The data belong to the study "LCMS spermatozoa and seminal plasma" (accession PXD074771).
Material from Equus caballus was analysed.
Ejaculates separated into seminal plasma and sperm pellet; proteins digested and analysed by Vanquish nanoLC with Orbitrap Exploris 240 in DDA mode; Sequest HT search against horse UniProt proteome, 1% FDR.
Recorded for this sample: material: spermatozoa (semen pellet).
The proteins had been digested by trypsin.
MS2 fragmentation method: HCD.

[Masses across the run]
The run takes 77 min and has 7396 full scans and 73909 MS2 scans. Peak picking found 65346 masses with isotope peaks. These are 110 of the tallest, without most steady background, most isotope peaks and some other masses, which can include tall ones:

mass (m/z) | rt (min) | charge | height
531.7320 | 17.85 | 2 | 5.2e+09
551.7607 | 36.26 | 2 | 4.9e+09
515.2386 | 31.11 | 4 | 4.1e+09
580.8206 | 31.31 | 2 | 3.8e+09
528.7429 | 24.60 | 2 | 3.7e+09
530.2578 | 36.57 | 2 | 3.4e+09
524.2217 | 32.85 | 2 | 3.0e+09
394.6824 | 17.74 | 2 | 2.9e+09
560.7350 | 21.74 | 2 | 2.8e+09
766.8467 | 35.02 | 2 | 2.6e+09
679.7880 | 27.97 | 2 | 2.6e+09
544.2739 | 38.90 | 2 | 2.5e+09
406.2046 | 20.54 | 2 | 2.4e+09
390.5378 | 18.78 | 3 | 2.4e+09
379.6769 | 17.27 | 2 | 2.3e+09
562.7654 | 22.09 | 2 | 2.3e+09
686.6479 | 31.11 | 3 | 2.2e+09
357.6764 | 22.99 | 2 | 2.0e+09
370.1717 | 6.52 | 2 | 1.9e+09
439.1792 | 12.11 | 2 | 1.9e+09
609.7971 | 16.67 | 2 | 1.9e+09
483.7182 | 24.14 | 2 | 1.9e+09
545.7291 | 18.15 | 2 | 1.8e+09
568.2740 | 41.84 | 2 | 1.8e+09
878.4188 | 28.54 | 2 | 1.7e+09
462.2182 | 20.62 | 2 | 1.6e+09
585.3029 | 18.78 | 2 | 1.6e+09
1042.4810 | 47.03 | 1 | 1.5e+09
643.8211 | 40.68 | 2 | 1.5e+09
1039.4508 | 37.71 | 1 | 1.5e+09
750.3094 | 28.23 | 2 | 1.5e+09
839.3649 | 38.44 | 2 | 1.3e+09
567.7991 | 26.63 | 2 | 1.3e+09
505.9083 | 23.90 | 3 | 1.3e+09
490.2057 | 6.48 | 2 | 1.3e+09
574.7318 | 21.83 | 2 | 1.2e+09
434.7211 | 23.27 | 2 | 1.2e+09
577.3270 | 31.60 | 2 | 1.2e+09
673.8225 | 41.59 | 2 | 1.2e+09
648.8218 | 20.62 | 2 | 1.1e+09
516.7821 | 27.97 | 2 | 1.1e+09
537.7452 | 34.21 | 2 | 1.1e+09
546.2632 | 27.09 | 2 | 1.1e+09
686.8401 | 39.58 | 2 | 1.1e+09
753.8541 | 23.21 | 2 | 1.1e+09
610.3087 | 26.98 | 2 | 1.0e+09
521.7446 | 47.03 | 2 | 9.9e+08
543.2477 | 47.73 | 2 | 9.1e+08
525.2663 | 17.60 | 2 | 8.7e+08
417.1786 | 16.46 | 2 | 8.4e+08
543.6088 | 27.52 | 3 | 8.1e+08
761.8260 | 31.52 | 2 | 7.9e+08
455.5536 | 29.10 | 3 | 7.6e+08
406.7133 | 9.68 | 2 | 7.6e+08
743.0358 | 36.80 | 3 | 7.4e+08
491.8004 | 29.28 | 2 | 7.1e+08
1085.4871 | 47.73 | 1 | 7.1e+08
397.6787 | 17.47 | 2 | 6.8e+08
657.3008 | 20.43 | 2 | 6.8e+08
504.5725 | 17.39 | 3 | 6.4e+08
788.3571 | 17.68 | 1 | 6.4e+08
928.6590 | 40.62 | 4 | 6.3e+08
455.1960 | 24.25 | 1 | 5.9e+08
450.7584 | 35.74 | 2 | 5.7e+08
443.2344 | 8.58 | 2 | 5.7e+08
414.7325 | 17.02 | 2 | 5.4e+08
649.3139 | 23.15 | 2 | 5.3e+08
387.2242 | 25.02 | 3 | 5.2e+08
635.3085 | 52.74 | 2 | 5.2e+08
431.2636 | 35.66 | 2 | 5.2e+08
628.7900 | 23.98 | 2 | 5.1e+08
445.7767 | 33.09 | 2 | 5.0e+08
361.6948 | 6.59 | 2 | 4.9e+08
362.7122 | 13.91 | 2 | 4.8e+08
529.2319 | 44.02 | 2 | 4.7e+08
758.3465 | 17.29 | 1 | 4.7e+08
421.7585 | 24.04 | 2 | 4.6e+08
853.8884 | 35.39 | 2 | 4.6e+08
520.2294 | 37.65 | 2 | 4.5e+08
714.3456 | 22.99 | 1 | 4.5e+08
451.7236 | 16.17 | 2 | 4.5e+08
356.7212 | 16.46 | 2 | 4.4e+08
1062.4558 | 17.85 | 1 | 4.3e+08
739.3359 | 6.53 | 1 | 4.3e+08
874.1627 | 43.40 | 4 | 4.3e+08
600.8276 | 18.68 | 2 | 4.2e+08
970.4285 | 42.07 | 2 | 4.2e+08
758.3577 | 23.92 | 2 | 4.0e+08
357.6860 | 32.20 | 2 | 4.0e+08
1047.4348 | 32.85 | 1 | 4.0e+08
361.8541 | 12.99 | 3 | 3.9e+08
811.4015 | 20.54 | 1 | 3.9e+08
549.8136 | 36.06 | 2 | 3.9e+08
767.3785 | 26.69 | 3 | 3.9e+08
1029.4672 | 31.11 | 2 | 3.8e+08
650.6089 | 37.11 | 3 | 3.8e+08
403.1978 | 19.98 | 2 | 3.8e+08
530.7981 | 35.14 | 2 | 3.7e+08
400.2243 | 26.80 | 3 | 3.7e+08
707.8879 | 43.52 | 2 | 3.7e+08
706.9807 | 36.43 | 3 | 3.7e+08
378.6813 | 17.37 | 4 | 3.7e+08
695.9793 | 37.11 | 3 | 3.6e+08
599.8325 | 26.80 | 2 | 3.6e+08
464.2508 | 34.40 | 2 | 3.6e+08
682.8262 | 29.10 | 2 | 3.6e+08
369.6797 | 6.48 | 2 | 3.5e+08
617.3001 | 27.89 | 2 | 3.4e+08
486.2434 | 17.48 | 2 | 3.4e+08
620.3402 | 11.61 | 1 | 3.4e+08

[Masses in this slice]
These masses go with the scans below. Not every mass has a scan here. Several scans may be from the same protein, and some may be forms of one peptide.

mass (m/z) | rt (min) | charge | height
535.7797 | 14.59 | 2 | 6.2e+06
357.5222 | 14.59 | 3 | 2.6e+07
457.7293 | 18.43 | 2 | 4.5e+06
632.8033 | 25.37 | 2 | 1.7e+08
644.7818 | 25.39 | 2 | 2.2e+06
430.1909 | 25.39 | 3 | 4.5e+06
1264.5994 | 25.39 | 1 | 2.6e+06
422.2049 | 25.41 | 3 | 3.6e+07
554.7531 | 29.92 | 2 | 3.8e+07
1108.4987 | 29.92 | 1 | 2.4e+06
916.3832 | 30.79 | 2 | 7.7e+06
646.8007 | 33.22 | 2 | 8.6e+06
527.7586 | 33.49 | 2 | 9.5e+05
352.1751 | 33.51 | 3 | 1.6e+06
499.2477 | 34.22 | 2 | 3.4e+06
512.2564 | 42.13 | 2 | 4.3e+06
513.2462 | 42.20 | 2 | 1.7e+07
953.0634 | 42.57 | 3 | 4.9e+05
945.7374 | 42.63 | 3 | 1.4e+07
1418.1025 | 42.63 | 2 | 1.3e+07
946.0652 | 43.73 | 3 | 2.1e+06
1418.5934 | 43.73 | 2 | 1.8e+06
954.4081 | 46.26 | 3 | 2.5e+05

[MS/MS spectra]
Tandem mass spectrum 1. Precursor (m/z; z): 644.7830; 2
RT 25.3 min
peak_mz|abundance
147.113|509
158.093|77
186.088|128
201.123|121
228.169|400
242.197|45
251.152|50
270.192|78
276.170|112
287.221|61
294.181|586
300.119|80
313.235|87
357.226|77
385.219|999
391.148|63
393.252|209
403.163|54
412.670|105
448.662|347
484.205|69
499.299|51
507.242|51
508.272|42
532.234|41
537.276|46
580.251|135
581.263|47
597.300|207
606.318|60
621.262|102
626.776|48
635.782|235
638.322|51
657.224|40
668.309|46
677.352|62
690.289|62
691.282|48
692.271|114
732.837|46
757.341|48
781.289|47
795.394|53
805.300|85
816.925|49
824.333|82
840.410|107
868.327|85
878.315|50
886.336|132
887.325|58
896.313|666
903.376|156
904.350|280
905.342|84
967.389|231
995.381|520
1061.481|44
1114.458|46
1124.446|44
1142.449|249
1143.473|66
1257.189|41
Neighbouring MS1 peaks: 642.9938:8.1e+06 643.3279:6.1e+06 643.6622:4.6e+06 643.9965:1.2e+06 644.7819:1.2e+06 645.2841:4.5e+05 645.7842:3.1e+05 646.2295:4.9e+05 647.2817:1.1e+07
Matched peaks: no assignments
Top candidate: unknown

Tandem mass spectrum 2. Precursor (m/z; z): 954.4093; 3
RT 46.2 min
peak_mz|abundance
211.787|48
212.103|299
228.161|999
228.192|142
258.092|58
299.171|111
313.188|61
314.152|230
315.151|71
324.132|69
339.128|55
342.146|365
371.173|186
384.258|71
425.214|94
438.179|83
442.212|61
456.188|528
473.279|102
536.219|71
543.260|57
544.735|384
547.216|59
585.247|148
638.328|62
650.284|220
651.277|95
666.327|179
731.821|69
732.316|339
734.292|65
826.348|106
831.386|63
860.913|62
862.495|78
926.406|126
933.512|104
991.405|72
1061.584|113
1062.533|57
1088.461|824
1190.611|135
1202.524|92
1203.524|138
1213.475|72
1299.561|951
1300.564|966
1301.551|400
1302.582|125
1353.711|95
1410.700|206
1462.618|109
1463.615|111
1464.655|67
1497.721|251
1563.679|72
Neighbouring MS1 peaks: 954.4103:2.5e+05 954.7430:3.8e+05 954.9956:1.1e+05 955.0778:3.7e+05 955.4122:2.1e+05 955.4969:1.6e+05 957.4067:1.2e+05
Matched peaks: 425.214 = y3; 585.247 = y4; 732.316 = y5; 831.386 = y6; 991.405 = y7; 1088.461 = y8; 544.735 = y8++; 1202.524 = y9; 1299.561 = y10; 650.284 = y10++; 1462.618 = y11; 731.821 = y11++; 1563.679 = y12; 1203.524 = y20++; 342.146 = b2; 456.188 = b3; 666.327 = b5; 826.348 = b6; 324.132 = b2-H2O; 438.179 = b3-H2O; 536.219 = b4-NH3; 314.152 = a2; 638.328 = a5; 212.103 = internal NP; 258.092 = internal PC[+57.0215]; 371.173 = internal PIC[+57.0215]; 442.212 = internal PIC[+57.0215]A; 543.260 = internal PIC[+57.0215]AT; 1300.564 = y10 iso1; 1463.615 = y11 iso1
Top candidate: [+26.0157]-EWNPIC[+57.0215]ATNGETYPNPC[+57.0215]VFC[+57.0215]SYR
Certainty: 90%
Source protein: Kazal-like domain-containing protein (A0A3Q2LLY5)

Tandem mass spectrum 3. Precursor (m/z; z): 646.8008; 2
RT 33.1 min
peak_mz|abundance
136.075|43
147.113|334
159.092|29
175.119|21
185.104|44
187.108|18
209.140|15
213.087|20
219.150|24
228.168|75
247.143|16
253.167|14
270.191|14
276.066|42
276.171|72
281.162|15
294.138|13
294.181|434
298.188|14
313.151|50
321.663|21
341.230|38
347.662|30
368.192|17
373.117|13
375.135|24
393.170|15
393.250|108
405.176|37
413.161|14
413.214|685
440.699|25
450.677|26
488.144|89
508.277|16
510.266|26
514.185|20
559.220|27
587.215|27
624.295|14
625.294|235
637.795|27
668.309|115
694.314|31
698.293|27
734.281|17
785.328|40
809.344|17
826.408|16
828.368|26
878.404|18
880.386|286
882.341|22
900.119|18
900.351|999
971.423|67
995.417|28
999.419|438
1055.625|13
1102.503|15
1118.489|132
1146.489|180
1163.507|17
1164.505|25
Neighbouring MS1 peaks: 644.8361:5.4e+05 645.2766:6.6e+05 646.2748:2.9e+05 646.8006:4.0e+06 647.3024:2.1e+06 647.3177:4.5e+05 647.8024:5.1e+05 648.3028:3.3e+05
Matched peaks: 147.113 = y1; 294.181 = y2; 393.250 = y3; 508.277 = y4; 668.309 = y5; 880.386 = y7; 440.699 = y7++; 995.417 = y8; 185.104 = b1; 298.188 = b2; 413.214 = b3; 510.266 = b4; 625.294 = b5; 313.151 = b5++; 785.328 = b6; 393.170 = b6++; 900.351 = b7; 450.677 = b7++; 999.419 = b8; 1146.489 = b9; 276.171 = y2-H2O; 281.162 = b2-NH3; 882.341 = b7-H2O; 270.191 = a2; 971.423 = a8; 1118.489 = a9; 637.795 = p-H2O++; 213.087 = internal DP; 219.150 = internal VF-CO; 247.143 = internal VF; 276.066 = internal DC[+57.0215]; 373.117 = internal PDC[+57.0215]; 375.135 = internal C[+57.0215]DV; 488.144 = internal DPDC[+57.0215]; 587.215 = internal PDC[+57.0215]DV; 734.281 = internal PDC[+57.0215]DVF
Top candidate: [+27.9949]-RIDPDC[+57.0215]DVFK
Certainty: 85%
Source protein: Kazal-like domain-containing protein (A0A3Q2LLY5)

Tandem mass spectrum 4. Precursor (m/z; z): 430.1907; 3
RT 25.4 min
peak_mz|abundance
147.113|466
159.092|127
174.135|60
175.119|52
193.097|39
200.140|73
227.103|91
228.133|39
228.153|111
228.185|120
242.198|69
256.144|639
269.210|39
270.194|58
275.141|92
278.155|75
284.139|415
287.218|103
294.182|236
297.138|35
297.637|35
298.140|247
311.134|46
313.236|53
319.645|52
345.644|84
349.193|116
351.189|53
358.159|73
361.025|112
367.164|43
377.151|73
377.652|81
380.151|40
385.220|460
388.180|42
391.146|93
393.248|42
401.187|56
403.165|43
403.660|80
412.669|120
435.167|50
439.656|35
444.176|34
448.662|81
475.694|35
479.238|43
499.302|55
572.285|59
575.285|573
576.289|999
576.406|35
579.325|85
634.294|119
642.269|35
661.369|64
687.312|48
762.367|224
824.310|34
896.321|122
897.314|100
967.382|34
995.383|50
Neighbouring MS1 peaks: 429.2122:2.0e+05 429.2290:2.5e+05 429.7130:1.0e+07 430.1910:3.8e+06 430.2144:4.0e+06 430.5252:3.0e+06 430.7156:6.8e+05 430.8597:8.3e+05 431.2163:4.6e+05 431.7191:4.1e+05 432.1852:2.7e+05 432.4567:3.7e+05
Compared with scan 3, this peptide measures about 4.04 Da lighter. The peaks in common include that scan's y1, y2 and y3. Moved by the same mass, divided by the ion's charge: scan 3's b5++ to 311.134, b6++ to 391.146, b7 to 896.321, b7++ to 448.662, b8 to 995.383.
Matched peaks: 147.113 = y1; 294.182 = y2; 393.248 = y3; 270.194 = b2; 385.220 = b3; 311.134 = b5++; 391.146 = b6++; 896.321 = b7; 448.662 = b7++; 995.383 = b8; 439.656 = b7-H2O++; 242.198 = a2
Top candidate: RIDPDC[+57.0215]DVFK plus an aluminium ion in place of three protons (+23.958 Da), site not determined
Certainty: 90%
Source protein: Kazal-like domain-containing protein (A0A3Q2LLY5)

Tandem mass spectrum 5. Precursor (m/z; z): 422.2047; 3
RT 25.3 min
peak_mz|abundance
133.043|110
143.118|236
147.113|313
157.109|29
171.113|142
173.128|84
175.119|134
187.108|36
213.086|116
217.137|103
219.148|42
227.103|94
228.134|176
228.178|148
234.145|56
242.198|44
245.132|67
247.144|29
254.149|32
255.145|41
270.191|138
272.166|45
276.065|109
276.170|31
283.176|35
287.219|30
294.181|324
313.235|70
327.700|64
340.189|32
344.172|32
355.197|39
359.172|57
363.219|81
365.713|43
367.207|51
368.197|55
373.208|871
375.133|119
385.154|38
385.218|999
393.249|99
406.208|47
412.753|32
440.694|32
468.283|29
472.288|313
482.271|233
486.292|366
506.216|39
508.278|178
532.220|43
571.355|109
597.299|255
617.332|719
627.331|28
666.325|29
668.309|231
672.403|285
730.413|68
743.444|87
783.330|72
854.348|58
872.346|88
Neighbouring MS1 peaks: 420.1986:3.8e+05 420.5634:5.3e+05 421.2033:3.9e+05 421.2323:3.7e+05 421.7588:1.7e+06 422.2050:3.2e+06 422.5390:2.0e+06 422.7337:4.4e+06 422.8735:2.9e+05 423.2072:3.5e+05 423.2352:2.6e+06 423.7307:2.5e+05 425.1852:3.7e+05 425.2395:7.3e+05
Relative to scan 4, this peptide measures about 23.96 Da lighter. Recurring here: scan 4's b2, b3, y1, y2 and y3. Shifted by that mass: that scan's b7 to 872.346.
Matched peaks: 147.113 = y1; 294.181 = y2; 393.249 = y3; 508.278 = y4; 668.309 = y5; 783.330 = y6; 440.694 = y7++; 270.191 = b2; 385.218 = b3; 482.271 = b4; 597.299 = b5; 872.346 = b7; 276.170 = y2-H2O; 367.207 = b3-H2O; 368.197 = b3-NH3; 854.348 = b7-H2O; 242.198 = a2; 375.133 = internal C[+57.0215]DV; 133.043 = C(cam) immonium
Top candidate: RIDPDC[+57.0215]DVFK
Certainty: 99%
Source protein: Kazal-like domain-containing protein (A0A3Q2LLY5)

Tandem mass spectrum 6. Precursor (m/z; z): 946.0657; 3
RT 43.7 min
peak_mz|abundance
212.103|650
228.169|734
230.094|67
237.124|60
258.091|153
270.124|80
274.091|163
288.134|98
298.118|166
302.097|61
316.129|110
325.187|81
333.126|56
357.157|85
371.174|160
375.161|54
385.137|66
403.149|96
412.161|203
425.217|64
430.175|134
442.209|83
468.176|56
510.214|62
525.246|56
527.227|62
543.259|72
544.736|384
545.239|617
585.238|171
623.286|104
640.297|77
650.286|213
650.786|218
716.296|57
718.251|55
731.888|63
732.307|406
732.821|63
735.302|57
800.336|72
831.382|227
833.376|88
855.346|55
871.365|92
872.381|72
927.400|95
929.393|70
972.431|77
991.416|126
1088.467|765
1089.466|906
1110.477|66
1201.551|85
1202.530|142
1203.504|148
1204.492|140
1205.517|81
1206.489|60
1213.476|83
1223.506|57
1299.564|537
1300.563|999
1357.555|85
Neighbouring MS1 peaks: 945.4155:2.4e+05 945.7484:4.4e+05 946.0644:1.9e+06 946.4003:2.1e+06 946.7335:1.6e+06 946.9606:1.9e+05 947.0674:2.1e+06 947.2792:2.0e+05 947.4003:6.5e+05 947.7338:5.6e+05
Relative to scan 2, the neutral mass is about 25.03 Da lighter. Recurring here: that scan's y5, y6, y7, y8, y8++, y9, y10 and y10++.
Matched peaks: 425.217 = y3; 585.238 = y4; 732.307 = y5; 831.382 = y6; 991.416 = y7; 1088.467 = y8; 544.736 = y8++; 1202.530 = y9; 1299.564 = y10; 650.286 = y10++; 316.129 = b2; 430.175 = b3; 527.227 = b4; 640.297 = b5; 800.336 = b6; 871.365 = b7; 972.431 = b8; 298.118 = b2-H2O; 412.161 = b3-H2O; 623.286 = b5-NH3; 1357.555 = b12-NH3; 288.134 = a2; 302.097 = internal N[+0.9840]GE; 325.187 = internal NPI; 333.126 = internal C[+57.0215]AT; 357.157 = internal PC[+57.0215]V; 371.174 = internal PIC[+57.0215]; 403.149 = internal TN[+0.9840]GE; 442.209 = internal PIC[+57.0215]A; 543.259 = internal PIC[+57.0215]AT; 650.786 = y10++ iso1; 1089.466 = y8 iso1
Top candidate: EWNPIC[+57.0215]ATN[+0.9840]GETYPNPC[+57.0215]VFC[+57.0215]SYR
Certainty: 90%
Source protein: Kazal-like domain-containing protein (A0A3Q2LLY5)

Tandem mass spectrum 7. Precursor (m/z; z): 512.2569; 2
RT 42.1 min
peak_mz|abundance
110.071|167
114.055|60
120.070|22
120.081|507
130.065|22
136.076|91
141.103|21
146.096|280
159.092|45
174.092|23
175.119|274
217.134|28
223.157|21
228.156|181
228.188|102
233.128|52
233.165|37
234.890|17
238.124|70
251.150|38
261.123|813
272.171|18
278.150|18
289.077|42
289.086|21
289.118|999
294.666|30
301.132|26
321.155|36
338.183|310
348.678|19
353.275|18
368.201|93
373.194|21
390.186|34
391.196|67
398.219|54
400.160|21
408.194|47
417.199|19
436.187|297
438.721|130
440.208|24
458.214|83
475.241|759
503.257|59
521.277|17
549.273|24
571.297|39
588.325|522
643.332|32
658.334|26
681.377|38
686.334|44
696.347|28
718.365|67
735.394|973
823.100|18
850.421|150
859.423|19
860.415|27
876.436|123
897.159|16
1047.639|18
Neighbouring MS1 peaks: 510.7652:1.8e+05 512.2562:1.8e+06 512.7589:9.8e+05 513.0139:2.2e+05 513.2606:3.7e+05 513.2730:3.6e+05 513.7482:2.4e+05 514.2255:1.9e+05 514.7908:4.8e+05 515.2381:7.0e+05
Matched peaks: 175.119 = y1; 338.183 = y2; 475.241 = y3; 588.325 = y4; 294.666 = y4++; 735.394 = y5; 368.201 = y5++; 850.421 = y6; 174.092 = b1; 289.118 = b2; 436.187 = b3; 549.273 = b4; 686.334 = b5; 321.155 = y2-NH3; 458.214 = y3-NH3; 571.297 = y4-NH3; 718.365 = y5-NH3; 417.199 = y6-NH3++; 146.096 = a1; 261.123 = a2; 408.194 = a3; 521.277 = a4; 658.334 = a5; 223.157 = internal LH-CO; 251.150 = internal LH; 301.132 = internal HY; 398.219 = internal FLH; 110.071 = H immonium; 120.081 = F immonium; 136.076 = Y immonium
Top candidate: [+26.0157]-FDFLHYR
Certainty: 80%
Source protein: Kazal-like domain-containing protein (A0A3Q2LLY5), if the peptide is right

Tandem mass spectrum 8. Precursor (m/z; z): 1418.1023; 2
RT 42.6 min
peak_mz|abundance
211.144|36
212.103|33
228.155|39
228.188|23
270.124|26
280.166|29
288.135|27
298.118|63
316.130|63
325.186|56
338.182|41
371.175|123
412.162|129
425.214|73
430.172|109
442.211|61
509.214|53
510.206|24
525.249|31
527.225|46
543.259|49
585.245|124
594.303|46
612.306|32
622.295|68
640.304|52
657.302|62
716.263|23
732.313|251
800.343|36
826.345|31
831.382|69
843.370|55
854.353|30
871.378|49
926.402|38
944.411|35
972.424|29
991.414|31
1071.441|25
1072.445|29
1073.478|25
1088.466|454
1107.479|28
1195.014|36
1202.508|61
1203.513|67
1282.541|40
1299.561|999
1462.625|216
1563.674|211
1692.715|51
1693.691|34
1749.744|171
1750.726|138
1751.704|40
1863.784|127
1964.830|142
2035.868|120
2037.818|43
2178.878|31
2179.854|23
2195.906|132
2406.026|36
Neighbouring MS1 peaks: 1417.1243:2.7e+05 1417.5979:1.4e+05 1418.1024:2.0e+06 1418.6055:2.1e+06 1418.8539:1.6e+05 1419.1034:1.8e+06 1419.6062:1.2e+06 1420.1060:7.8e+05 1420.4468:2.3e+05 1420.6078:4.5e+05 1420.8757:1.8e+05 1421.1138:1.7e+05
Compared with scan 6, this peptide measures about 0.99 Da lighter. Recurring here: scan 6's y3, y4, y5, y6, y7, y8, y9 and y10.
Matched peaks: 338.182 = y2; 425.214 = y3; 585.245 = y4; 732.313 = y5; 831.382 = y6; 991.414 = y7; 1088.466 = y8; 1202.508 = y9; 1299.561 = y10; 1462.625 = y11; 1563.674 = y12; 1692.715 = y13; 1749.744 = y14; 1863.784 = y15; 1964.830 = y16; 2035.868 = y17; 2195.906 = y18; 2406.026 = y20; 1203.513 = y20++; 316.130 = b2; 430.172 = b3; 527.225 = b4; 640.304 = b5; 800.343 = b6; 871.378 = b7; 972.424 = b8; 1071.441 = y8-NH3; 1282.541 = y10-NH3; 2178.878 = y18-NH3; 1195.014 = y20-NH3++; 298.118 = b2-H2O; 412.162 = b3-H2O; 509.214 = b4-H2O; 622.295 = b5-H2O; 854.353 = b7-NH3; 288.135 = a2; 211.144 = internal PI; 212.103 = internal NP; 325.186 = internal NPI; 371.175 = internal PIC[+57.0215]; 442.211 = internal PIC[+57.0215]A; 543.259 = internal PIC[+57.0215]AT; 657.302 = internal PIC[+57.0215]ATN; 1072.445 = y8-NH3 iso1
Top candidate: EWNPIC[+57.0215]ATNGETYPNPC[+57.0215]VFC[+57.0215]SYR
Certainty: 99%
Source protein: Kazal-like domain-containing protein (A0A3Q2LLY5)

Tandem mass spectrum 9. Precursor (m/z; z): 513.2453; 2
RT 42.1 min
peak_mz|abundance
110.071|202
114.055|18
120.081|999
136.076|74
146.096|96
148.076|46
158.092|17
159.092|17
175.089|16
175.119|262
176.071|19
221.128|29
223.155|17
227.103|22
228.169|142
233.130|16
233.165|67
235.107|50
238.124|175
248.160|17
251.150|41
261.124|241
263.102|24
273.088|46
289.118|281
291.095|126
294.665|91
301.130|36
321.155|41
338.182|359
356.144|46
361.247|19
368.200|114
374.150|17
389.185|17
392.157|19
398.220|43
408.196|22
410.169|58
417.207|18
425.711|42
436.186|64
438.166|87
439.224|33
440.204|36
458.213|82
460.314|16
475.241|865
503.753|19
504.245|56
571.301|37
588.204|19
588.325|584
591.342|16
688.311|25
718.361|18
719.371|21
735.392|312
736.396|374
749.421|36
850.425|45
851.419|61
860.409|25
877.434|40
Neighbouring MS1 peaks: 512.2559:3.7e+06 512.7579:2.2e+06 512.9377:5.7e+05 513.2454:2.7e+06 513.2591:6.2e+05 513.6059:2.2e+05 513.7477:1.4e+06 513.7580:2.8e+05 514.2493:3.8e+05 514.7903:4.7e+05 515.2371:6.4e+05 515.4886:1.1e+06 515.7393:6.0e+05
Matched peaks: 175.119 = y1; 338.182 = y2; 475.241 = y3; 588.325 = y4; 294.665 = y4++; 735.392 = y5; 368.200 = y5++; 850.425 = y6; 425.711 = y6++; 176.071 = b1; 291.095 = b2; 438.166 = b3; 688.311 = b5; 158.092 = y1-NH3; 321.155 = y2-NH3; 458.213 = y3-NH3; 571.301 = y4-NH3; 718.361 = y5-NH3; 273.088 = b2-H2O; 148.076 = a1; 263.102 = a2; 410.169 = a3; 504.245 = p-H2O++; 223.155 = internal LH-CO; 251.150 = internal LH; 301.130 = internal HY; 398.220 = internal FLH; 110.071 = H immonium; 120.081 = F immonium; 136.076 = Y immonium
Top candidate: [+27.9949]-FDFLHYR
Certainty: 90%
Source protein: Kazal-like domain-containing protein (A0A3Q2LLY5)

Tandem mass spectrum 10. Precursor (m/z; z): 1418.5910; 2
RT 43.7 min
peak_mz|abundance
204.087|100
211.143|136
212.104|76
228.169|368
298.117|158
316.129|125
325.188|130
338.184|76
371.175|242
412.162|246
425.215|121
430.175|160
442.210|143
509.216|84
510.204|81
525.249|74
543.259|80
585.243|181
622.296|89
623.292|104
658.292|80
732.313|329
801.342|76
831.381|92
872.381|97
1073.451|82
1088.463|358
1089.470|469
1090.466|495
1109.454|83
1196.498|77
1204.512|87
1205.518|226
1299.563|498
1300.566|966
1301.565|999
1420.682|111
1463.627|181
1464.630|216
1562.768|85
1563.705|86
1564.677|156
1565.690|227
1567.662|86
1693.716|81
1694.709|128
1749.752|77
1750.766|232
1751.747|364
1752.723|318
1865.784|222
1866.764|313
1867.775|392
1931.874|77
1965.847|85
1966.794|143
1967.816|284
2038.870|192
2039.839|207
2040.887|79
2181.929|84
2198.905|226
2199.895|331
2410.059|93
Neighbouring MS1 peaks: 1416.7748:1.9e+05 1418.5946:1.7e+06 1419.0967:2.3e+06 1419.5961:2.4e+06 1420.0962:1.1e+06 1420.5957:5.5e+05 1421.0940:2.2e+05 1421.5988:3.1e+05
The same neutral mass as scan 6, at another charge and at about the same time. A modification may sit on another residue here, which would move the fragments between the two sites. Recurring here: that scan's b2, b3, y3, y4, y5, y6 and y8.
Matched peaks: 338.184 = y2; 425.215 = y3; 585.243 = y4; 732.313 = y5; 831.381 = y6; 1088.463 = y8; 1300.566 = y10; 1463.627 = y11; 1564.677 = y12; 1693.716 = y13; 1965.847 = y16; 316.129 = b2; 430.175 = b3; 298.117 = b2-H2O; 412.162 = b3-H2O; 509.216 = b4-H2O; 510.204 = b4-NH3; 622.296 = b5-H2O; 623.292 = b5-NH3; 325.188 = internal NPI; 371.175 = internal PIC[+57.0215]; 442.210 = internal PIC[+57.0215]A; 543.259 = internal PIC[+57.0215]AT; 1089.470 = y8 iso1; 1090.466 = y8 iso2; 1301.565 = y10 iso1; 1464.630 = y11 iso1; 1565.690 = y12 iso1; 1694.709 = y13 iso1
Top candidate: EWNPIC[+57.0215]ATNGETYPN[+0.9840]PC[+57.0215]VFC[+57.0215]SYR
Certainty: 90%
Source protein: Kazal-like domain-containing protein (A0A3Q2LLY5)

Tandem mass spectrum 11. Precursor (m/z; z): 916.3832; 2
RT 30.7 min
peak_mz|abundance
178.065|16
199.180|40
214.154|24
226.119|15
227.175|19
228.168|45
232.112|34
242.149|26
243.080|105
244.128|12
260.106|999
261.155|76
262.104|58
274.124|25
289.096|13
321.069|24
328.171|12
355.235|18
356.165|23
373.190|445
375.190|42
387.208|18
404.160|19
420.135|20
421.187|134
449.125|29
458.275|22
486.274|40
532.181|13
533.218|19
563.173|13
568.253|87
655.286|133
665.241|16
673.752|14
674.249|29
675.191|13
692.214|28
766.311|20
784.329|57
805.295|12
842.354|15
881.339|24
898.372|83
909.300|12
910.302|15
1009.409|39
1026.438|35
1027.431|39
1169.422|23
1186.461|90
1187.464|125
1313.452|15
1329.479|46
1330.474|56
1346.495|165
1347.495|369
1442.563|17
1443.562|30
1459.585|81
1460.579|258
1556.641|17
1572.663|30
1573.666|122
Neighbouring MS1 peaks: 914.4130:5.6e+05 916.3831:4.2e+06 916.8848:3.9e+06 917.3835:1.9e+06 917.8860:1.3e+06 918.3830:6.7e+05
Matched peaks: 261.155 = y2; 421.187 = y3; 568.253 = y4; 655.286 = y5; 784.329 = y6; 898.372 = y7; 1026.438 = y8; 1186.461 = y9; 1346.495 = y10; 673.752 = y10++; 1459.585 = y11; 1572.663 = y12; 260.106 = b2; 373.190 = b3; 486.274 = b4; 244.128 = y2-NH3; 404.160 = y3-NH3; 766.311 = y6-H2O; 881.339 = y7-NH3; 1009.409 = y8-NH3; 1169.422 = y9-NH3; 1329.479 = y10-NH3; 665.241 = y10-NH3++; 1442.563 = y11-NH3; 842.354 = y13-NH3++; 243.080 = b2-NH3; 356.165 = b3-NH3; 232.112 = a2; 199.180 = internal II-CO; 214.154 = internal QI-CO; 227.175 = internal II; 242.149 = internal QI; 274.124 = internal IC[+57.0215]; 289.096 = internal C[+57.0215]Q; 321.069 = internal C[+57.0215]C[+57.0215]; 355.235 = internal QII; 387.208 = internal IIC[+57.0215]; 449.125 = internal C[+57.0215]C[+57.0215]Q; 532.181 = internal C[+57.0215]QNE; 563.173 = internal C[+57.0215]C[+57.0215]QN; 1187.464 = y9 iso1; 1330.474 = y10-NH3 iso1; 1443.562 = y11-NH3 iso1
Top candidate: MQIIC[+57.0215]C[+57.0215]QNESFC[+57.0215]NK
Certainty: 99%
Source protein: Acrosomal vesicle protein 1 (ACRV1, A0A3Q2I040)

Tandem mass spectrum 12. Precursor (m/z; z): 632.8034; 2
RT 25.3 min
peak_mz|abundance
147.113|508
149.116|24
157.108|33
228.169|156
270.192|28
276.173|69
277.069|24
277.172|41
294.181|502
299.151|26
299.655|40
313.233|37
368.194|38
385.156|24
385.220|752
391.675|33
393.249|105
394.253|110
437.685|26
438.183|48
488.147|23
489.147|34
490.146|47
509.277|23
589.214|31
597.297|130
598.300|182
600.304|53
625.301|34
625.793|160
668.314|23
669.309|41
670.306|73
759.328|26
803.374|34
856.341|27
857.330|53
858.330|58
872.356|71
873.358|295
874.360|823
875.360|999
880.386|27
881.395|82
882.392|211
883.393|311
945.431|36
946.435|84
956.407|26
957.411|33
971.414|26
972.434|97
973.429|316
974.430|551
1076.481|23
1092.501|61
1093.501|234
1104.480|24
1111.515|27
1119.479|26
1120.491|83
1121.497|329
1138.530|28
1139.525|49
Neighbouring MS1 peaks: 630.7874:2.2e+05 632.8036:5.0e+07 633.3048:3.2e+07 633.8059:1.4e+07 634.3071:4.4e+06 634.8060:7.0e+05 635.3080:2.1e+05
Same neutral mass as scan 5, at another charge and at about the same time. Recurring here: that scan's b2, b3, b5, b7, y1, y2 and y3.
Matched peaks: 147.113 = y1; 294.181 = y2; 393.249 = y3; 880.386 = y7; 270.192 = b2; 385.220 = b3; 597.297 = b5; 299.151 = b5++; 872.356 = b7; 276.173 = y2-H2O; 368.194 = b3-NH3; 488.147 = internal DPDC[+57.0215]
Top candidate: RIDPDC[+57.0215]DVFK
Certainty: 99%
Source protein: Kazal-like domain-containing protein (A0A3Q2LLY5)

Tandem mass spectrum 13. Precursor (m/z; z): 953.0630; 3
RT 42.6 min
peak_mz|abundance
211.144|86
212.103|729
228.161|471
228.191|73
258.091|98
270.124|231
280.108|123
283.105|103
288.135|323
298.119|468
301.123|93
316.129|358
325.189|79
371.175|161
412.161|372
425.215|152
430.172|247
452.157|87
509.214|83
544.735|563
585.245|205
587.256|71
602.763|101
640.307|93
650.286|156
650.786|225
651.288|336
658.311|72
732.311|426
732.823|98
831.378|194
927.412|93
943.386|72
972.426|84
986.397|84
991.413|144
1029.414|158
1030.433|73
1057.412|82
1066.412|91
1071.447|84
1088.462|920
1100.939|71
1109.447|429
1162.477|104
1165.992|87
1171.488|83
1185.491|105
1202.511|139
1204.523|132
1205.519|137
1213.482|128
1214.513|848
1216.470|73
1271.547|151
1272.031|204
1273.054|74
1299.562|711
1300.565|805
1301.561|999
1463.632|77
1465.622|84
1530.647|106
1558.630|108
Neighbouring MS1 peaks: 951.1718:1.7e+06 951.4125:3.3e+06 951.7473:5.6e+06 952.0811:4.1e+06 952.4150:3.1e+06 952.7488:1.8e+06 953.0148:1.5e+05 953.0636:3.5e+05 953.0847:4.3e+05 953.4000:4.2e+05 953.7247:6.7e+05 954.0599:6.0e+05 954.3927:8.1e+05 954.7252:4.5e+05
Against scan 8, this peptide measures about 21.98 Da heavier. Recurring here: scan 8's y3, y4, y5, y6, y7, y8, y9 and y10. Shifted by that mass, divided by the ion's charge: that scan's y20++ to 1214.513.
Matched peaks: 425.215 = y3; 585.245 = y4; 732.311 = y5; 831.378 = y6; 991.413 = y7; 1088.462 = y8; 544.735 = y8++; 1202.511 = y9; 1299.562 = y10; 650.286 = y10++; 943.386 = y15++; 1029.414 = y17++; 1109.447 = y18++; 1165.992 = y19++; 1214.513 = y20++; 1271.547 = y21++; 316.129 = b2; 430.172 = b3; 640.307 = b5; 972.426 = b8; 1558.630 = b13; 1071.447 = y8-NH3; 1185.491 = y9-NH3; 1100.939 = y18-NH3++; 1205.519 = y20-H2O++; 298.119 = b2-H2O; 412.161 = b3-H2O; 509.214 = b4-H2O; 288.135 = a2; 211.144 = internal PI; 212.103 = internal NP; 258.091 = internal PC[+57.0215]; 325.189 = internal NPI; 371.175 = internal PIC[+57.0215]; 650.786 = y10++ iso1; 651.288 = y10++ iso2; 1300.565 = y10 iso1; 1301.561 = y10 iso2
Top candidate: EWNPIC[+57.0215]ATNGETYPNPC[+57.0215]VFC[+57.0215]SYR with a sodium ion in place of a proton (+21.982 Da); the site is not settled
Certainty: 90%
Source protein: Kazal-like domain-containing protein (A0A3Q2LLY5)

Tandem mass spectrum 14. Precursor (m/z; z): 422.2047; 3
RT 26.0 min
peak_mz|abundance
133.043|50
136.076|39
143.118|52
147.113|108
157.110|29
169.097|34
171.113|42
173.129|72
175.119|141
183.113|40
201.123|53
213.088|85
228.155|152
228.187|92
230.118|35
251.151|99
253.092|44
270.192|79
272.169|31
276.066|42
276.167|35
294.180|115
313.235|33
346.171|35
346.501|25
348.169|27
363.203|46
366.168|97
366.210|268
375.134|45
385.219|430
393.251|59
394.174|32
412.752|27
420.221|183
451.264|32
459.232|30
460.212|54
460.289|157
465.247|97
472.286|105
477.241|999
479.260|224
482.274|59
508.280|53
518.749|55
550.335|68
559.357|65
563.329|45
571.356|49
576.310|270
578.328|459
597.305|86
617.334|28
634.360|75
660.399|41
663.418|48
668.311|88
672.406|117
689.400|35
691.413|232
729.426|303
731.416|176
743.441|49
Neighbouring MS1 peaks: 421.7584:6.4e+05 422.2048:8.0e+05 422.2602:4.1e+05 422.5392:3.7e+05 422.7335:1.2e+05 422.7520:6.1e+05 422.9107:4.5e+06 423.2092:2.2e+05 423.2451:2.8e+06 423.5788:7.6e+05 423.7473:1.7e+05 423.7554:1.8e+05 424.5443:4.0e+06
Same precursor as scan 5. The peaks in common include scan 5's b3, b4, b5, y1, y2, y3, y4 and y5.
Matched peaks: 147.113 = y1; 294.180 = y2; 393.251 = y3; 508.280 = y4; 668.311 = y5; 270.192 = b2; 385.219 = b3; 482.274 = b4; 597.305 = b5; 465.247 = b4-NH3; 133.043 = C(cam) immonium
Top candidate: RIDPDC[+57.0215]DVFK
Certainty: 99%
Source protein: Kazal-like domain-containing protein (A0A3Q2LLY5)
Probably mixed in: IHDIVLVGGSTR/3 at m/z 422.91, with 175.119 = y1; 251.151 = b2; 276.167 = y2; 420.221 = y4; 477.241 = y5; 479.260 = b4; 576.310 = y6; 578.328 = b5; 689.400 = y7; 691.413 = b6

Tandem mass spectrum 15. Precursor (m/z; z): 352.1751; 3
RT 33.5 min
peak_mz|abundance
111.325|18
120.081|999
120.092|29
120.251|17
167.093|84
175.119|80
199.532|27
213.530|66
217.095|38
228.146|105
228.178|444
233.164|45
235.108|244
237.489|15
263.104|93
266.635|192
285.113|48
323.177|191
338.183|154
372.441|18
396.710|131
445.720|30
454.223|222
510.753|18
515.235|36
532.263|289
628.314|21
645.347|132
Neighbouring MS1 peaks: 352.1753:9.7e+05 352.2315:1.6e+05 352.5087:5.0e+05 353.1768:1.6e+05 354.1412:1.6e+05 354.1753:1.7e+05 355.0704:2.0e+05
Matched peaks: 175.119 = y1; 338.183 = y2; 532.263 = y3; 266.635 = y3++; 645.347 = y4; 323.177 = y4++; 396.710 = y5++; 454.223 = y6++; 263.104 = b2; 515.235 = y3-NH3; 235.108 = a2; 120.081 = F immonium
Top candidate: FDFLH[+57.0215]YR
Certainty: 90%
Source protein: Kazal-like domain-containing protein (A0A3Q2LLY5)

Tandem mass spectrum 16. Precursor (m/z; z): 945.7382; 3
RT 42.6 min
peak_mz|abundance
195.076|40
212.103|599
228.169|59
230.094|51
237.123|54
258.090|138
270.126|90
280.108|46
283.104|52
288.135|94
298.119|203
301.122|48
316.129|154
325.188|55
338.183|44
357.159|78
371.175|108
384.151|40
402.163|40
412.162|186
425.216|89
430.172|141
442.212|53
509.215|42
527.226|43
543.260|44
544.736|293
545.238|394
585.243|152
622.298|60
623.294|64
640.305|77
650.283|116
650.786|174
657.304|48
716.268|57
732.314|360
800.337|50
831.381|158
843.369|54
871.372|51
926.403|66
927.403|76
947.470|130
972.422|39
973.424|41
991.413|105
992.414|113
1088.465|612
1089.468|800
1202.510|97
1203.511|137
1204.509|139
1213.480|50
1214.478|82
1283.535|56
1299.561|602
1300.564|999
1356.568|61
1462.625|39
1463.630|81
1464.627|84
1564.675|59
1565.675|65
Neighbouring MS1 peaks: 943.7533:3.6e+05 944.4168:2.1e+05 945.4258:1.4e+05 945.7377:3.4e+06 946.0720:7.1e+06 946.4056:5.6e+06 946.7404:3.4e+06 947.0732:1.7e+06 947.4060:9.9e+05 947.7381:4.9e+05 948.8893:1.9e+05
The same neutral mass as scan 8, at another charge and at about the same time. Recurring here: that scan's y5, y6, y7, y8, y9, y10, y11 and y20++.
Matched peaks: 338.183 = y2; 425.216 = y3; 585.243 = y4; 732.314 = y5; 831.381 = y6; 991.413 = y7; 1088.465 = y8; 544.736 = y8++; 1202.510 = y9; 1299.561 = y10; 650.283 = y10++; 1462.625 = y11; 1203.511 = y20++; 316.129 = b2; 430.172 = b3; 527.226 = b4; 640.305 = b5; 800.337 = b6; 871.372 = b7; 972.422 = b8; 298.119 = b2-H2O; 412.162 = b3-H2O; 509.215 = b4-H2O; 622.298 = b5-H2O; 288.135 = a2; 212.103 = internal NP; 230.094 = internal PC[+57.0215]-CO; 258.090 = internal PC[+57.0215]; 325.188 = internal NPI; 357.159 = internal PC[+57.0215]V; 371.175 = internal PIC[+57.0215]; 402.163 = internal TNGE; 442.212 = internal PIC[+57.0215]A; 543.260 = internal PIC[+57.0215]AT; 657.304 = internal PIC[+57.0215]ATN; 545.238 = y8++ iso1; 650.786 = y10++ iso1; 973.424 = b8 iso1; 992.414 = y7 iso1; 1089.468 = y8 iso1
Top candidate: EWNPIC[+57.0215]ATNGETYPNPC[+57.0215]VFC[+57.0215]SYR
Certainty: 99%
Source protein: Kazal-like domain-containing protein (A0A3Q2LLY5)

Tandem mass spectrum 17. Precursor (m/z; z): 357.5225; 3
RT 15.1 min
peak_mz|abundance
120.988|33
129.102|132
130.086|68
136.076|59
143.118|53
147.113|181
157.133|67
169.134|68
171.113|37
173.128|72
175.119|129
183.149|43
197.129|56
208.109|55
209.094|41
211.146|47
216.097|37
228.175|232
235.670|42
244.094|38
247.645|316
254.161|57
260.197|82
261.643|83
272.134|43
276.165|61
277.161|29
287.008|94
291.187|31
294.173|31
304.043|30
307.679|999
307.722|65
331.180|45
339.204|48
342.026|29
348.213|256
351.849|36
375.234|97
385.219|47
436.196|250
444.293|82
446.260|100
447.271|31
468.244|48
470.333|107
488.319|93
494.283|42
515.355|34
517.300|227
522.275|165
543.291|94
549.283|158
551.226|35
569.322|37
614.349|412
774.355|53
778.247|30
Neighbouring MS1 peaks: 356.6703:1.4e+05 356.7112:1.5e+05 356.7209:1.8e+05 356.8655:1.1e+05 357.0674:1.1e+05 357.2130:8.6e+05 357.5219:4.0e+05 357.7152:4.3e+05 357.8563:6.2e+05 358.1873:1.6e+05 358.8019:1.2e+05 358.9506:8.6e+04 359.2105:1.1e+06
Matched peaks: 175.119 = y1; 276.165 = y2; 436.196 = y3; 549.283 = y4; 272.134 = b2; 385.219 = b3; 522.275 = b4; 261.643 = b4++; 494.283 = a4; 351.849 = p-NH3+++
Top candidate: DRLHLC[+57.0215]TR
Certainty: 99%
Source protein: Kazal-like domain-containing protein (A0A3Q2LLY5)

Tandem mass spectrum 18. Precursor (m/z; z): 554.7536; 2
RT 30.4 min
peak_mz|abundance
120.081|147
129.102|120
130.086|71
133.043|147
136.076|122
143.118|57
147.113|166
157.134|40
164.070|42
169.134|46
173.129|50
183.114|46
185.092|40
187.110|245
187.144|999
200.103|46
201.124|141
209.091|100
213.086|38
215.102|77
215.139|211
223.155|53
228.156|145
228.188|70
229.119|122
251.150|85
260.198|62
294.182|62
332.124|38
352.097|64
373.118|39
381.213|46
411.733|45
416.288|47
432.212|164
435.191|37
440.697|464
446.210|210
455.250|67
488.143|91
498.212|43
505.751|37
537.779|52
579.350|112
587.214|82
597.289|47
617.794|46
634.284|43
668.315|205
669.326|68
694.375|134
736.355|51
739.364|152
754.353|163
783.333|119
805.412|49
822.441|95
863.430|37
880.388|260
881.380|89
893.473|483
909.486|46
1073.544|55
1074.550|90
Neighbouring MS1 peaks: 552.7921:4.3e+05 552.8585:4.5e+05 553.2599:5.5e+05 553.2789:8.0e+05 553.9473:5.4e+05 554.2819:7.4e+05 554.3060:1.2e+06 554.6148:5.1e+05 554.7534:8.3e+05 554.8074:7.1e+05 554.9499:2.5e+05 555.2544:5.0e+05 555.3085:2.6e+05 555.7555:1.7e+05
Relative to scan 12, the neutral mass is about 156.10 Da lighter. The peaks in common include that scan's y1, y2 and y7. Shifted by that mass: scan 12's b3 to 229.119 (b2 here).
Matched peaks: 147.113 = y1; 294.182 = y2; 668.315 = y5; 783.333 = y6; 880.388 = y7; 440.697 = y7++; 498.212 = y8++; 229.119 = b2; 129.102 = y1-H2O; 130.086 = y1-NH3; 201.124 = a2; 373.118 = internal PDC[+57.0215]; 488.143 = internal DPDC[+57.0215]; 587.214 = internal PDC[+57.0215]DV; 120.081 = F immonium; 133.043 = C(cam) immonium
Top candidate: IDPDC[+57.0215]DVFK
Certainty: 99%
Source protein: Kazal-like domain-containing protein (A0A3Q2LLY5)
Probably mixed in: TIAQDYGVLK/2 at m/z 554.31, with 215.139 = b2; 260.198 = y2; 416.288 = y4; 579.350 = y5; 694.375 = y6; 822.441 = y7; 893.473 = y8

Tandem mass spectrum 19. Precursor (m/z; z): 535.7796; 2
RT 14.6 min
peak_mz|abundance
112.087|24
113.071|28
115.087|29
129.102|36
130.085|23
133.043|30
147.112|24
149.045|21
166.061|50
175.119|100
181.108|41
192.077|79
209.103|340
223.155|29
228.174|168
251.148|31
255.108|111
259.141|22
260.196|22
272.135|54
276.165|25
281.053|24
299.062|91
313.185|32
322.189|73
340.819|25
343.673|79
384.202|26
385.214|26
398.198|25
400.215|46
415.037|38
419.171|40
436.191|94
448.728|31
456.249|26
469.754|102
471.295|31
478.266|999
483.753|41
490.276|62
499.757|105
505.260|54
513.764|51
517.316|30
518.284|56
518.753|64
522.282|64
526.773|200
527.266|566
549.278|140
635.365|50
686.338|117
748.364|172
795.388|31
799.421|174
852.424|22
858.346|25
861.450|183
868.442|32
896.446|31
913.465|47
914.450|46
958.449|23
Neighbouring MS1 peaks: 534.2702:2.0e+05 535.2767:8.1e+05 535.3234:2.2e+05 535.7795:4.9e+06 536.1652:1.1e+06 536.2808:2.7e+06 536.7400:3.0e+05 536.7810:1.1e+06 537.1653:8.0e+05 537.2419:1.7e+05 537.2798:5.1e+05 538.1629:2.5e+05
Same neutral mass as scan 17, at another charge and at about the same time. The peaks in common include scan 17's b2, b3, b4, y1, y2, y3 and y4.
Matched peaks: 175.119 = y1; 276.165 = y2; 436.191 = y3; 549.278 = y4; 686.338 = y5; 343.673 = y5++; 799.421 = y6; 400.215 = y6++; 478.266 = y7++; 272.135 = b2; 385.214 = b3; 522.282 = b4; 635.365 = b5; 795.388 = b6; 398.198 = b6++; 896.446 = b7; 448.728 = b7++; 259.141 = y2-NH3; 419.171 = y3-NH3; 469.754 = y7-NH3++; 255.108 = b2-NH3; 505.260 = b4-NH3; 868.442 = a7; 526.773 = p-H2O++; 527.266 = p-NH3++; 223.155 = internal LH-CO; 251.148 = internal LH; 112.087 = R-NH3 immonium; 133.043 = C(cam) immonium
Top candidate: DRLHLC[+57.0215]TR
Certainty: 99%
Source protein: Kazal-like domain-containing protein (A0A3Q2LLY5)

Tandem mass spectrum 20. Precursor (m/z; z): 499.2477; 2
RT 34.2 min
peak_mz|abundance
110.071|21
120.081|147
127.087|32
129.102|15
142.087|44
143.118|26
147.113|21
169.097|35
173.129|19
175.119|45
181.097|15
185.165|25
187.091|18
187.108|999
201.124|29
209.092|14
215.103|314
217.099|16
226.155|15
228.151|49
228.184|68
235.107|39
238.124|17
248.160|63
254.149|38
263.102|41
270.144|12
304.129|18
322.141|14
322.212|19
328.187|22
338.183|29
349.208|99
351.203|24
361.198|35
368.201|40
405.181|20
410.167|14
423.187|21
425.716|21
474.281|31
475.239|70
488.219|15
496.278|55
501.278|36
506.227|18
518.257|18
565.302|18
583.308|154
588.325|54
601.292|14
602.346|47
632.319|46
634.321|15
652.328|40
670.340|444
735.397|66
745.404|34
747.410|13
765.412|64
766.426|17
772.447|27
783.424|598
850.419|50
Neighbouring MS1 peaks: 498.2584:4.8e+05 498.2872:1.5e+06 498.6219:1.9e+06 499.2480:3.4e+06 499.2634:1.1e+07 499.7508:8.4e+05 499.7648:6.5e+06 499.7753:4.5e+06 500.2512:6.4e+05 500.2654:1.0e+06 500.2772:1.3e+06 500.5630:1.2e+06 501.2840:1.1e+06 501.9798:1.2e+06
Compared with scan 15, the neutral mass is about 57.02 Da lighter. Shared peaks include that scan's b2, y1 and y2. Moved by the same mass, divided by the ion's charge: scan 15's y3 to 475.239, y4 to 588.325, y5++ to 368.201, y6++ to 425.716.
Matched peaks: 175.119 = y1; 338.183 = y2; 475.239 = y3; 588.325 = y4; 735.397 = y5; 368.201 = y5++; 850.419 = y6; 425.716 = y6++; 263.102 = b2; 410.167 = b3; 235.107 = a2; 110.071 = H immonium; 120.081 = F immonium
Top candidate: FDFLHYR
Certainty: 90%
Source protein: Kazal-like domain-containing protein (A0A3Q2LLY5)

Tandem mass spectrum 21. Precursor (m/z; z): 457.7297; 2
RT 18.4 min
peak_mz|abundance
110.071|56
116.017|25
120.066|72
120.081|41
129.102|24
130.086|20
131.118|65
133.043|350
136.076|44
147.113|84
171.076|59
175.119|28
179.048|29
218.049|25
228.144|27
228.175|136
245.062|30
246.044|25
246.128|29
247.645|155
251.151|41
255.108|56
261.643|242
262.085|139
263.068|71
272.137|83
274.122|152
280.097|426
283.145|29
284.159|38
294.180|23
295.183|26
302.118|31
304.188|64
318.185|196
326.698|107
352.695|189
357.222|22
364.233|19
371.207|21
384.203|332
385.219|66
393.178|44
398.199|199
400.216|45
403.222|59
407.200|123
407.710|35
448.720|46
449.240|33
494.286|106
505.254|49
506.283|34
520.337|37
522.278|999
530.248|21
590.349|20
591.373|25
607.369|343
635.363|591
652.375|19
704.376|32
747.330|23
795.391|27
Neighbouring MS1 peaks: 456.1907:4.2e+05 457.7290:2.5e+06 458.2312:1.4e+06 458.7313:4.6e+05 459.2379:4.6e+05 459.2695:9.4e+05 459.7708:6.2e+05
Against scan 19, this peptide measures about 156.10 Da lighter. The peaks in common include scan 19's b2, b3, b4, b5, b6 and b6++. Shifted by that mass, divided by the ion's charge: that scan's y2 to 120.066 (y1 here), y3 to 280.097 (y2 here), y4 to 393.178 (y3 here), y7++ to 400.216 (y6++ here).
Matched peaks: 120.066 = y1; 280.097 = y2; 393.178 = y3; 400.216 = y6++; 272.137 = b2; 385.219 = b3; 522.278 = b4; 261.643 = b4++; 635.363 = b5; 318.185 = b5++; 795.391 = b6; 398.199 = b6++; 262.085 = y2-H2O; 255.108 = b2-NH3; 505.254 = b4-NH3; 357.222 = a3; 494.286 = a4; 607.369 = a5; 448.720 = p-H2O++; 246.128 = internal LC[+57.0215]-CO; 251.151 = internal LH; 274.122 = internal LC[+57.0215]; 364.233 = internal LHL; 520.337 = internal RLHL; 110.071 = H immonium; 133.043 = C(cam) immonium
Top candidate: DRLHLC[+57.0215]T
Certainty: 99%
Source protein: Kazal-like domain-containing protein (A0A3Q2LLY5)

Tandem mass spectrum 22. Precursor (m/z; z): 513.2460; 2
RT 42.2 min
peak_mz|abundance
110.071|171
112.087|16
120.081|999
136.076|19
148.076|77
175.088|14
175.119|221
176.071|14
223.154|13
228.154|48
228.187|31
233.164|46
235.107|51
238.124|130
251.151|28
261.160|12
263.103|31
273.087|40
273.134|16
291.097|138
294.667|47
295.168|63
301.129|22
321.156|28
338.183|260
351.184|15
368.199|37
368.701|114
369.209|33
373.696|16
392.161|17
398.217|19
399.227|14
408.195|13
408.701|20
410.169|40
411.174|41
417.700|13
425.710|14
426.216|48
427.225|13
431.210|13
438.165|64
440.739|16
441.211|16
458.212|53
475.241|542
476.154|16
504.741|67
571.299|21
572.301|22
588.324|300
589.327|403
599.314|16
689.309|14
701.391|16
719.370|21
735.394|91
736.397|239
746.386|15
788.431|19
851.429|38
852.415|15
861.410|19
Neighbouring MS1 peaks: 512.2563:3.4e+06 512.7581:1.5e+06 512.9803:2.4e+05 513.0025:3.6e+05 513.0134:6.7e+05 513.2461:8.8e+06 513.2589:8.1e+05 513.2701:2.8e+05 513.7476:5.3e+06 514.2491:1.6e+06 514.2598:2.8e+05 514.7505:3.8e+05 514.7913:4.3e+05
The same precursor as scan 9 and at about the same time. The peaks in common include scan 9's y1, y2, y3, y4, y4++, y5, y5++ and y6++.
Matched peaks: 175.119 = y1; 338.183 = y2; 475.241 = y3; 588.324 = y4; 294.667 = y4++; 735.394 = y5; 368.199 = y5++; 425.710 = y6++; 176.071 = b1; 291.097 = b2; 438.165 = b3; 321.156 = y2-NH3; 458.212 = y3-NH3; 571.299 = y4-NH3; 273.087 = b2-H2O; 148.076 = a1; 263.103 = a2; 410.169 = a3; 504.741 = p-NH3++; 223.154 = internal LH-CO; 233.164 = internal FL-CO; 251.151 = internal LH; 261.160 = internal FL; 273.134 = internal HY-CO; 301.129 = internal HY; 398.217 = internal FLH; 110.071 = H immonium; 112.087 = R-NH3 immonium; 120.081 = F immonium; 136.076 = Y immonium
Top candidate: [+27.9949]-FDFLHYR
Certainty: 90%
Source protein: Kazal-like domain-containing protein (A0A3Q2LLY5)

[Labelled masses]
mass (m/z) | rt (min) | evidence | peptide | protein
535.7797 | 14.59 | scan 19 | DRLHLC[+57.0215]TR | Kazal-like domain-containing protein (A0A3Q2LLY5)
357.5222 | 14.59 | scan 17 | DRLHLC[+57.0215]TR | Kazal-like domain-containing protein (A0A3Q2LLY5)
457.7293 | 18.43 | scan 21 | DRLHLC[+57.0215]T | Kazal-like domain-containing protein (A0A3Q2LLY5)
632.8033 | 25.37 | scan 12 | RIDPDC[+57.0215]DVFK | Kazal-like domain-containing protein (A0A3Q2LLY5)
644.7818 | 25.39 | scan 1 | unlabelled | -
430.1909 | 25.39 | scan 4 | RIDPDC[+57.0215]DVFK with an aluminium ion in place of three protons (+23.958 Da) (unlocalised) | Kazal-like domain-containing protein (A0A3Q2LLY5)
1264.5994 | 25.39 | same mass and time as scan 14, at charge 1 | RIDPDC[+57.0215]DVFK | Kazal-like domain-containing protein (A0A3Q2LLY5)
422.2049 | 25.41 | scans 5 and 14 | RIDPDC[+57.0215]DVFK | Kazal-like domain-containing protein (A0A3Q2LLY5)
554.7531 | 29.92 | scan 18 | IDPDC[+57.0215]DVFK | Kazal-like domain-containing protein (A0A3Q2LLY5)
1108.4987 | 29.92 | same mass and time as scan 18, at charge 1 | IDPDC[+57.0215]DVFK | Kazal-like domain-containing protein (A0A3Q2LLY5)
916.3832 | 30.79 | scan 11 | MQIIC[+57.0215]C[+57.0215]QNESFC[+57.0215]NK | ACRV1
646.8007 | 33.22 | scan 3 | [+27.9949]-RIDPDC[+57.0215]DVFK | Kazal-like domain-containing protein (A0A3Q2LLY5)
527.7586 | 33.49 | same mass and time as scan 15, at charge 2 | FDFLH[+57.0215]YR | Kazal-like domain-containing protein (A0A3Q2LLY5)
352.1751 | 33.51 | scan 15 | FDFLH[+57.0215]YR | Kazal-like domain-containing protein (A0A3Q2LLY5)
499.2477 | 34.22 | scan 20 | FDFLHYR | Kazal-like domain-containing protein (A0A3Q2LLY5)
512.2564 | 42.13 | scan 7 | [+26.0157]-FDFLHYR (uncertain) | Kazal-like domain-containing protein (A0A3Q2LLY5), if the peptide is right
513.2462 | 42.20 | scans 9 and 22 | [+27.9949]-FDFLHYR | Kazal-like domain-containing protein (A0A3Q2LLY5)
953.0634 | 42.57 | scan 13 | EWNPIC[+57.0215]ATNGETYPNPC[+57.0215]VFC[+57.0215]SYR with a sodium ion in place of a proton (+21.982 Da); the site is not settled | Kazal-like domain-containing protein (A0A3Q2LLY5)
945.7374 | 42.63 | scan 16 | EWNPIC[+57.0215]ATNGETYPNPC[+57.0215]VFC[+57.0215]SYR | Kazal-like domain-containing protein (A0A3Q2LLY5)
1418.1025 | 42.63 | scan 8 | EWNPIC[+57.0215]ATNGETYPNPC[+57.0215]VFC[+57.0215]SYR | Kazal-like domain-containing protein (A0A3Q2LLY5)
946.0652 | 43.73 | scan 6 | EWNPIC[+57.0215]ATN[+0.9840]GETYPNPC[+57.0215]VFC[+57.0215]SYR | Kazal-like domain-containing protein (A0A3Q2LLY5)
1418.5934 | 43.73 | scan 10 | EWNPIC[+57.0215]ATNGETYPN[+0.9840]PC[+57.0215]VFC[+57.0215]SYR | Kazal-like domain-containing protein (A0A3Q2LLY5)
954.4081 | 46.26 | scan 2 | [+26.0157]-EWNPIC[+57.0215]ATNGETYPNPC[+57.0215]VFC[+57.0215]SYR | Kazal-like domain-containing protein (A0A3Q2LLY5)

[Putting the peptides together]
- Scans 2, 3, 4, 5, 6, 8, 9, 10, 12, 13, 14, 15, 16, 17, 18, 19, 20, 21 and 22: 6 peptides of Kazal-like domain-containing protein (A0A3Q2LLY5). These scans cover residues 34-74 and 81-87 of its 89 residues. Scan 7 may belong here too.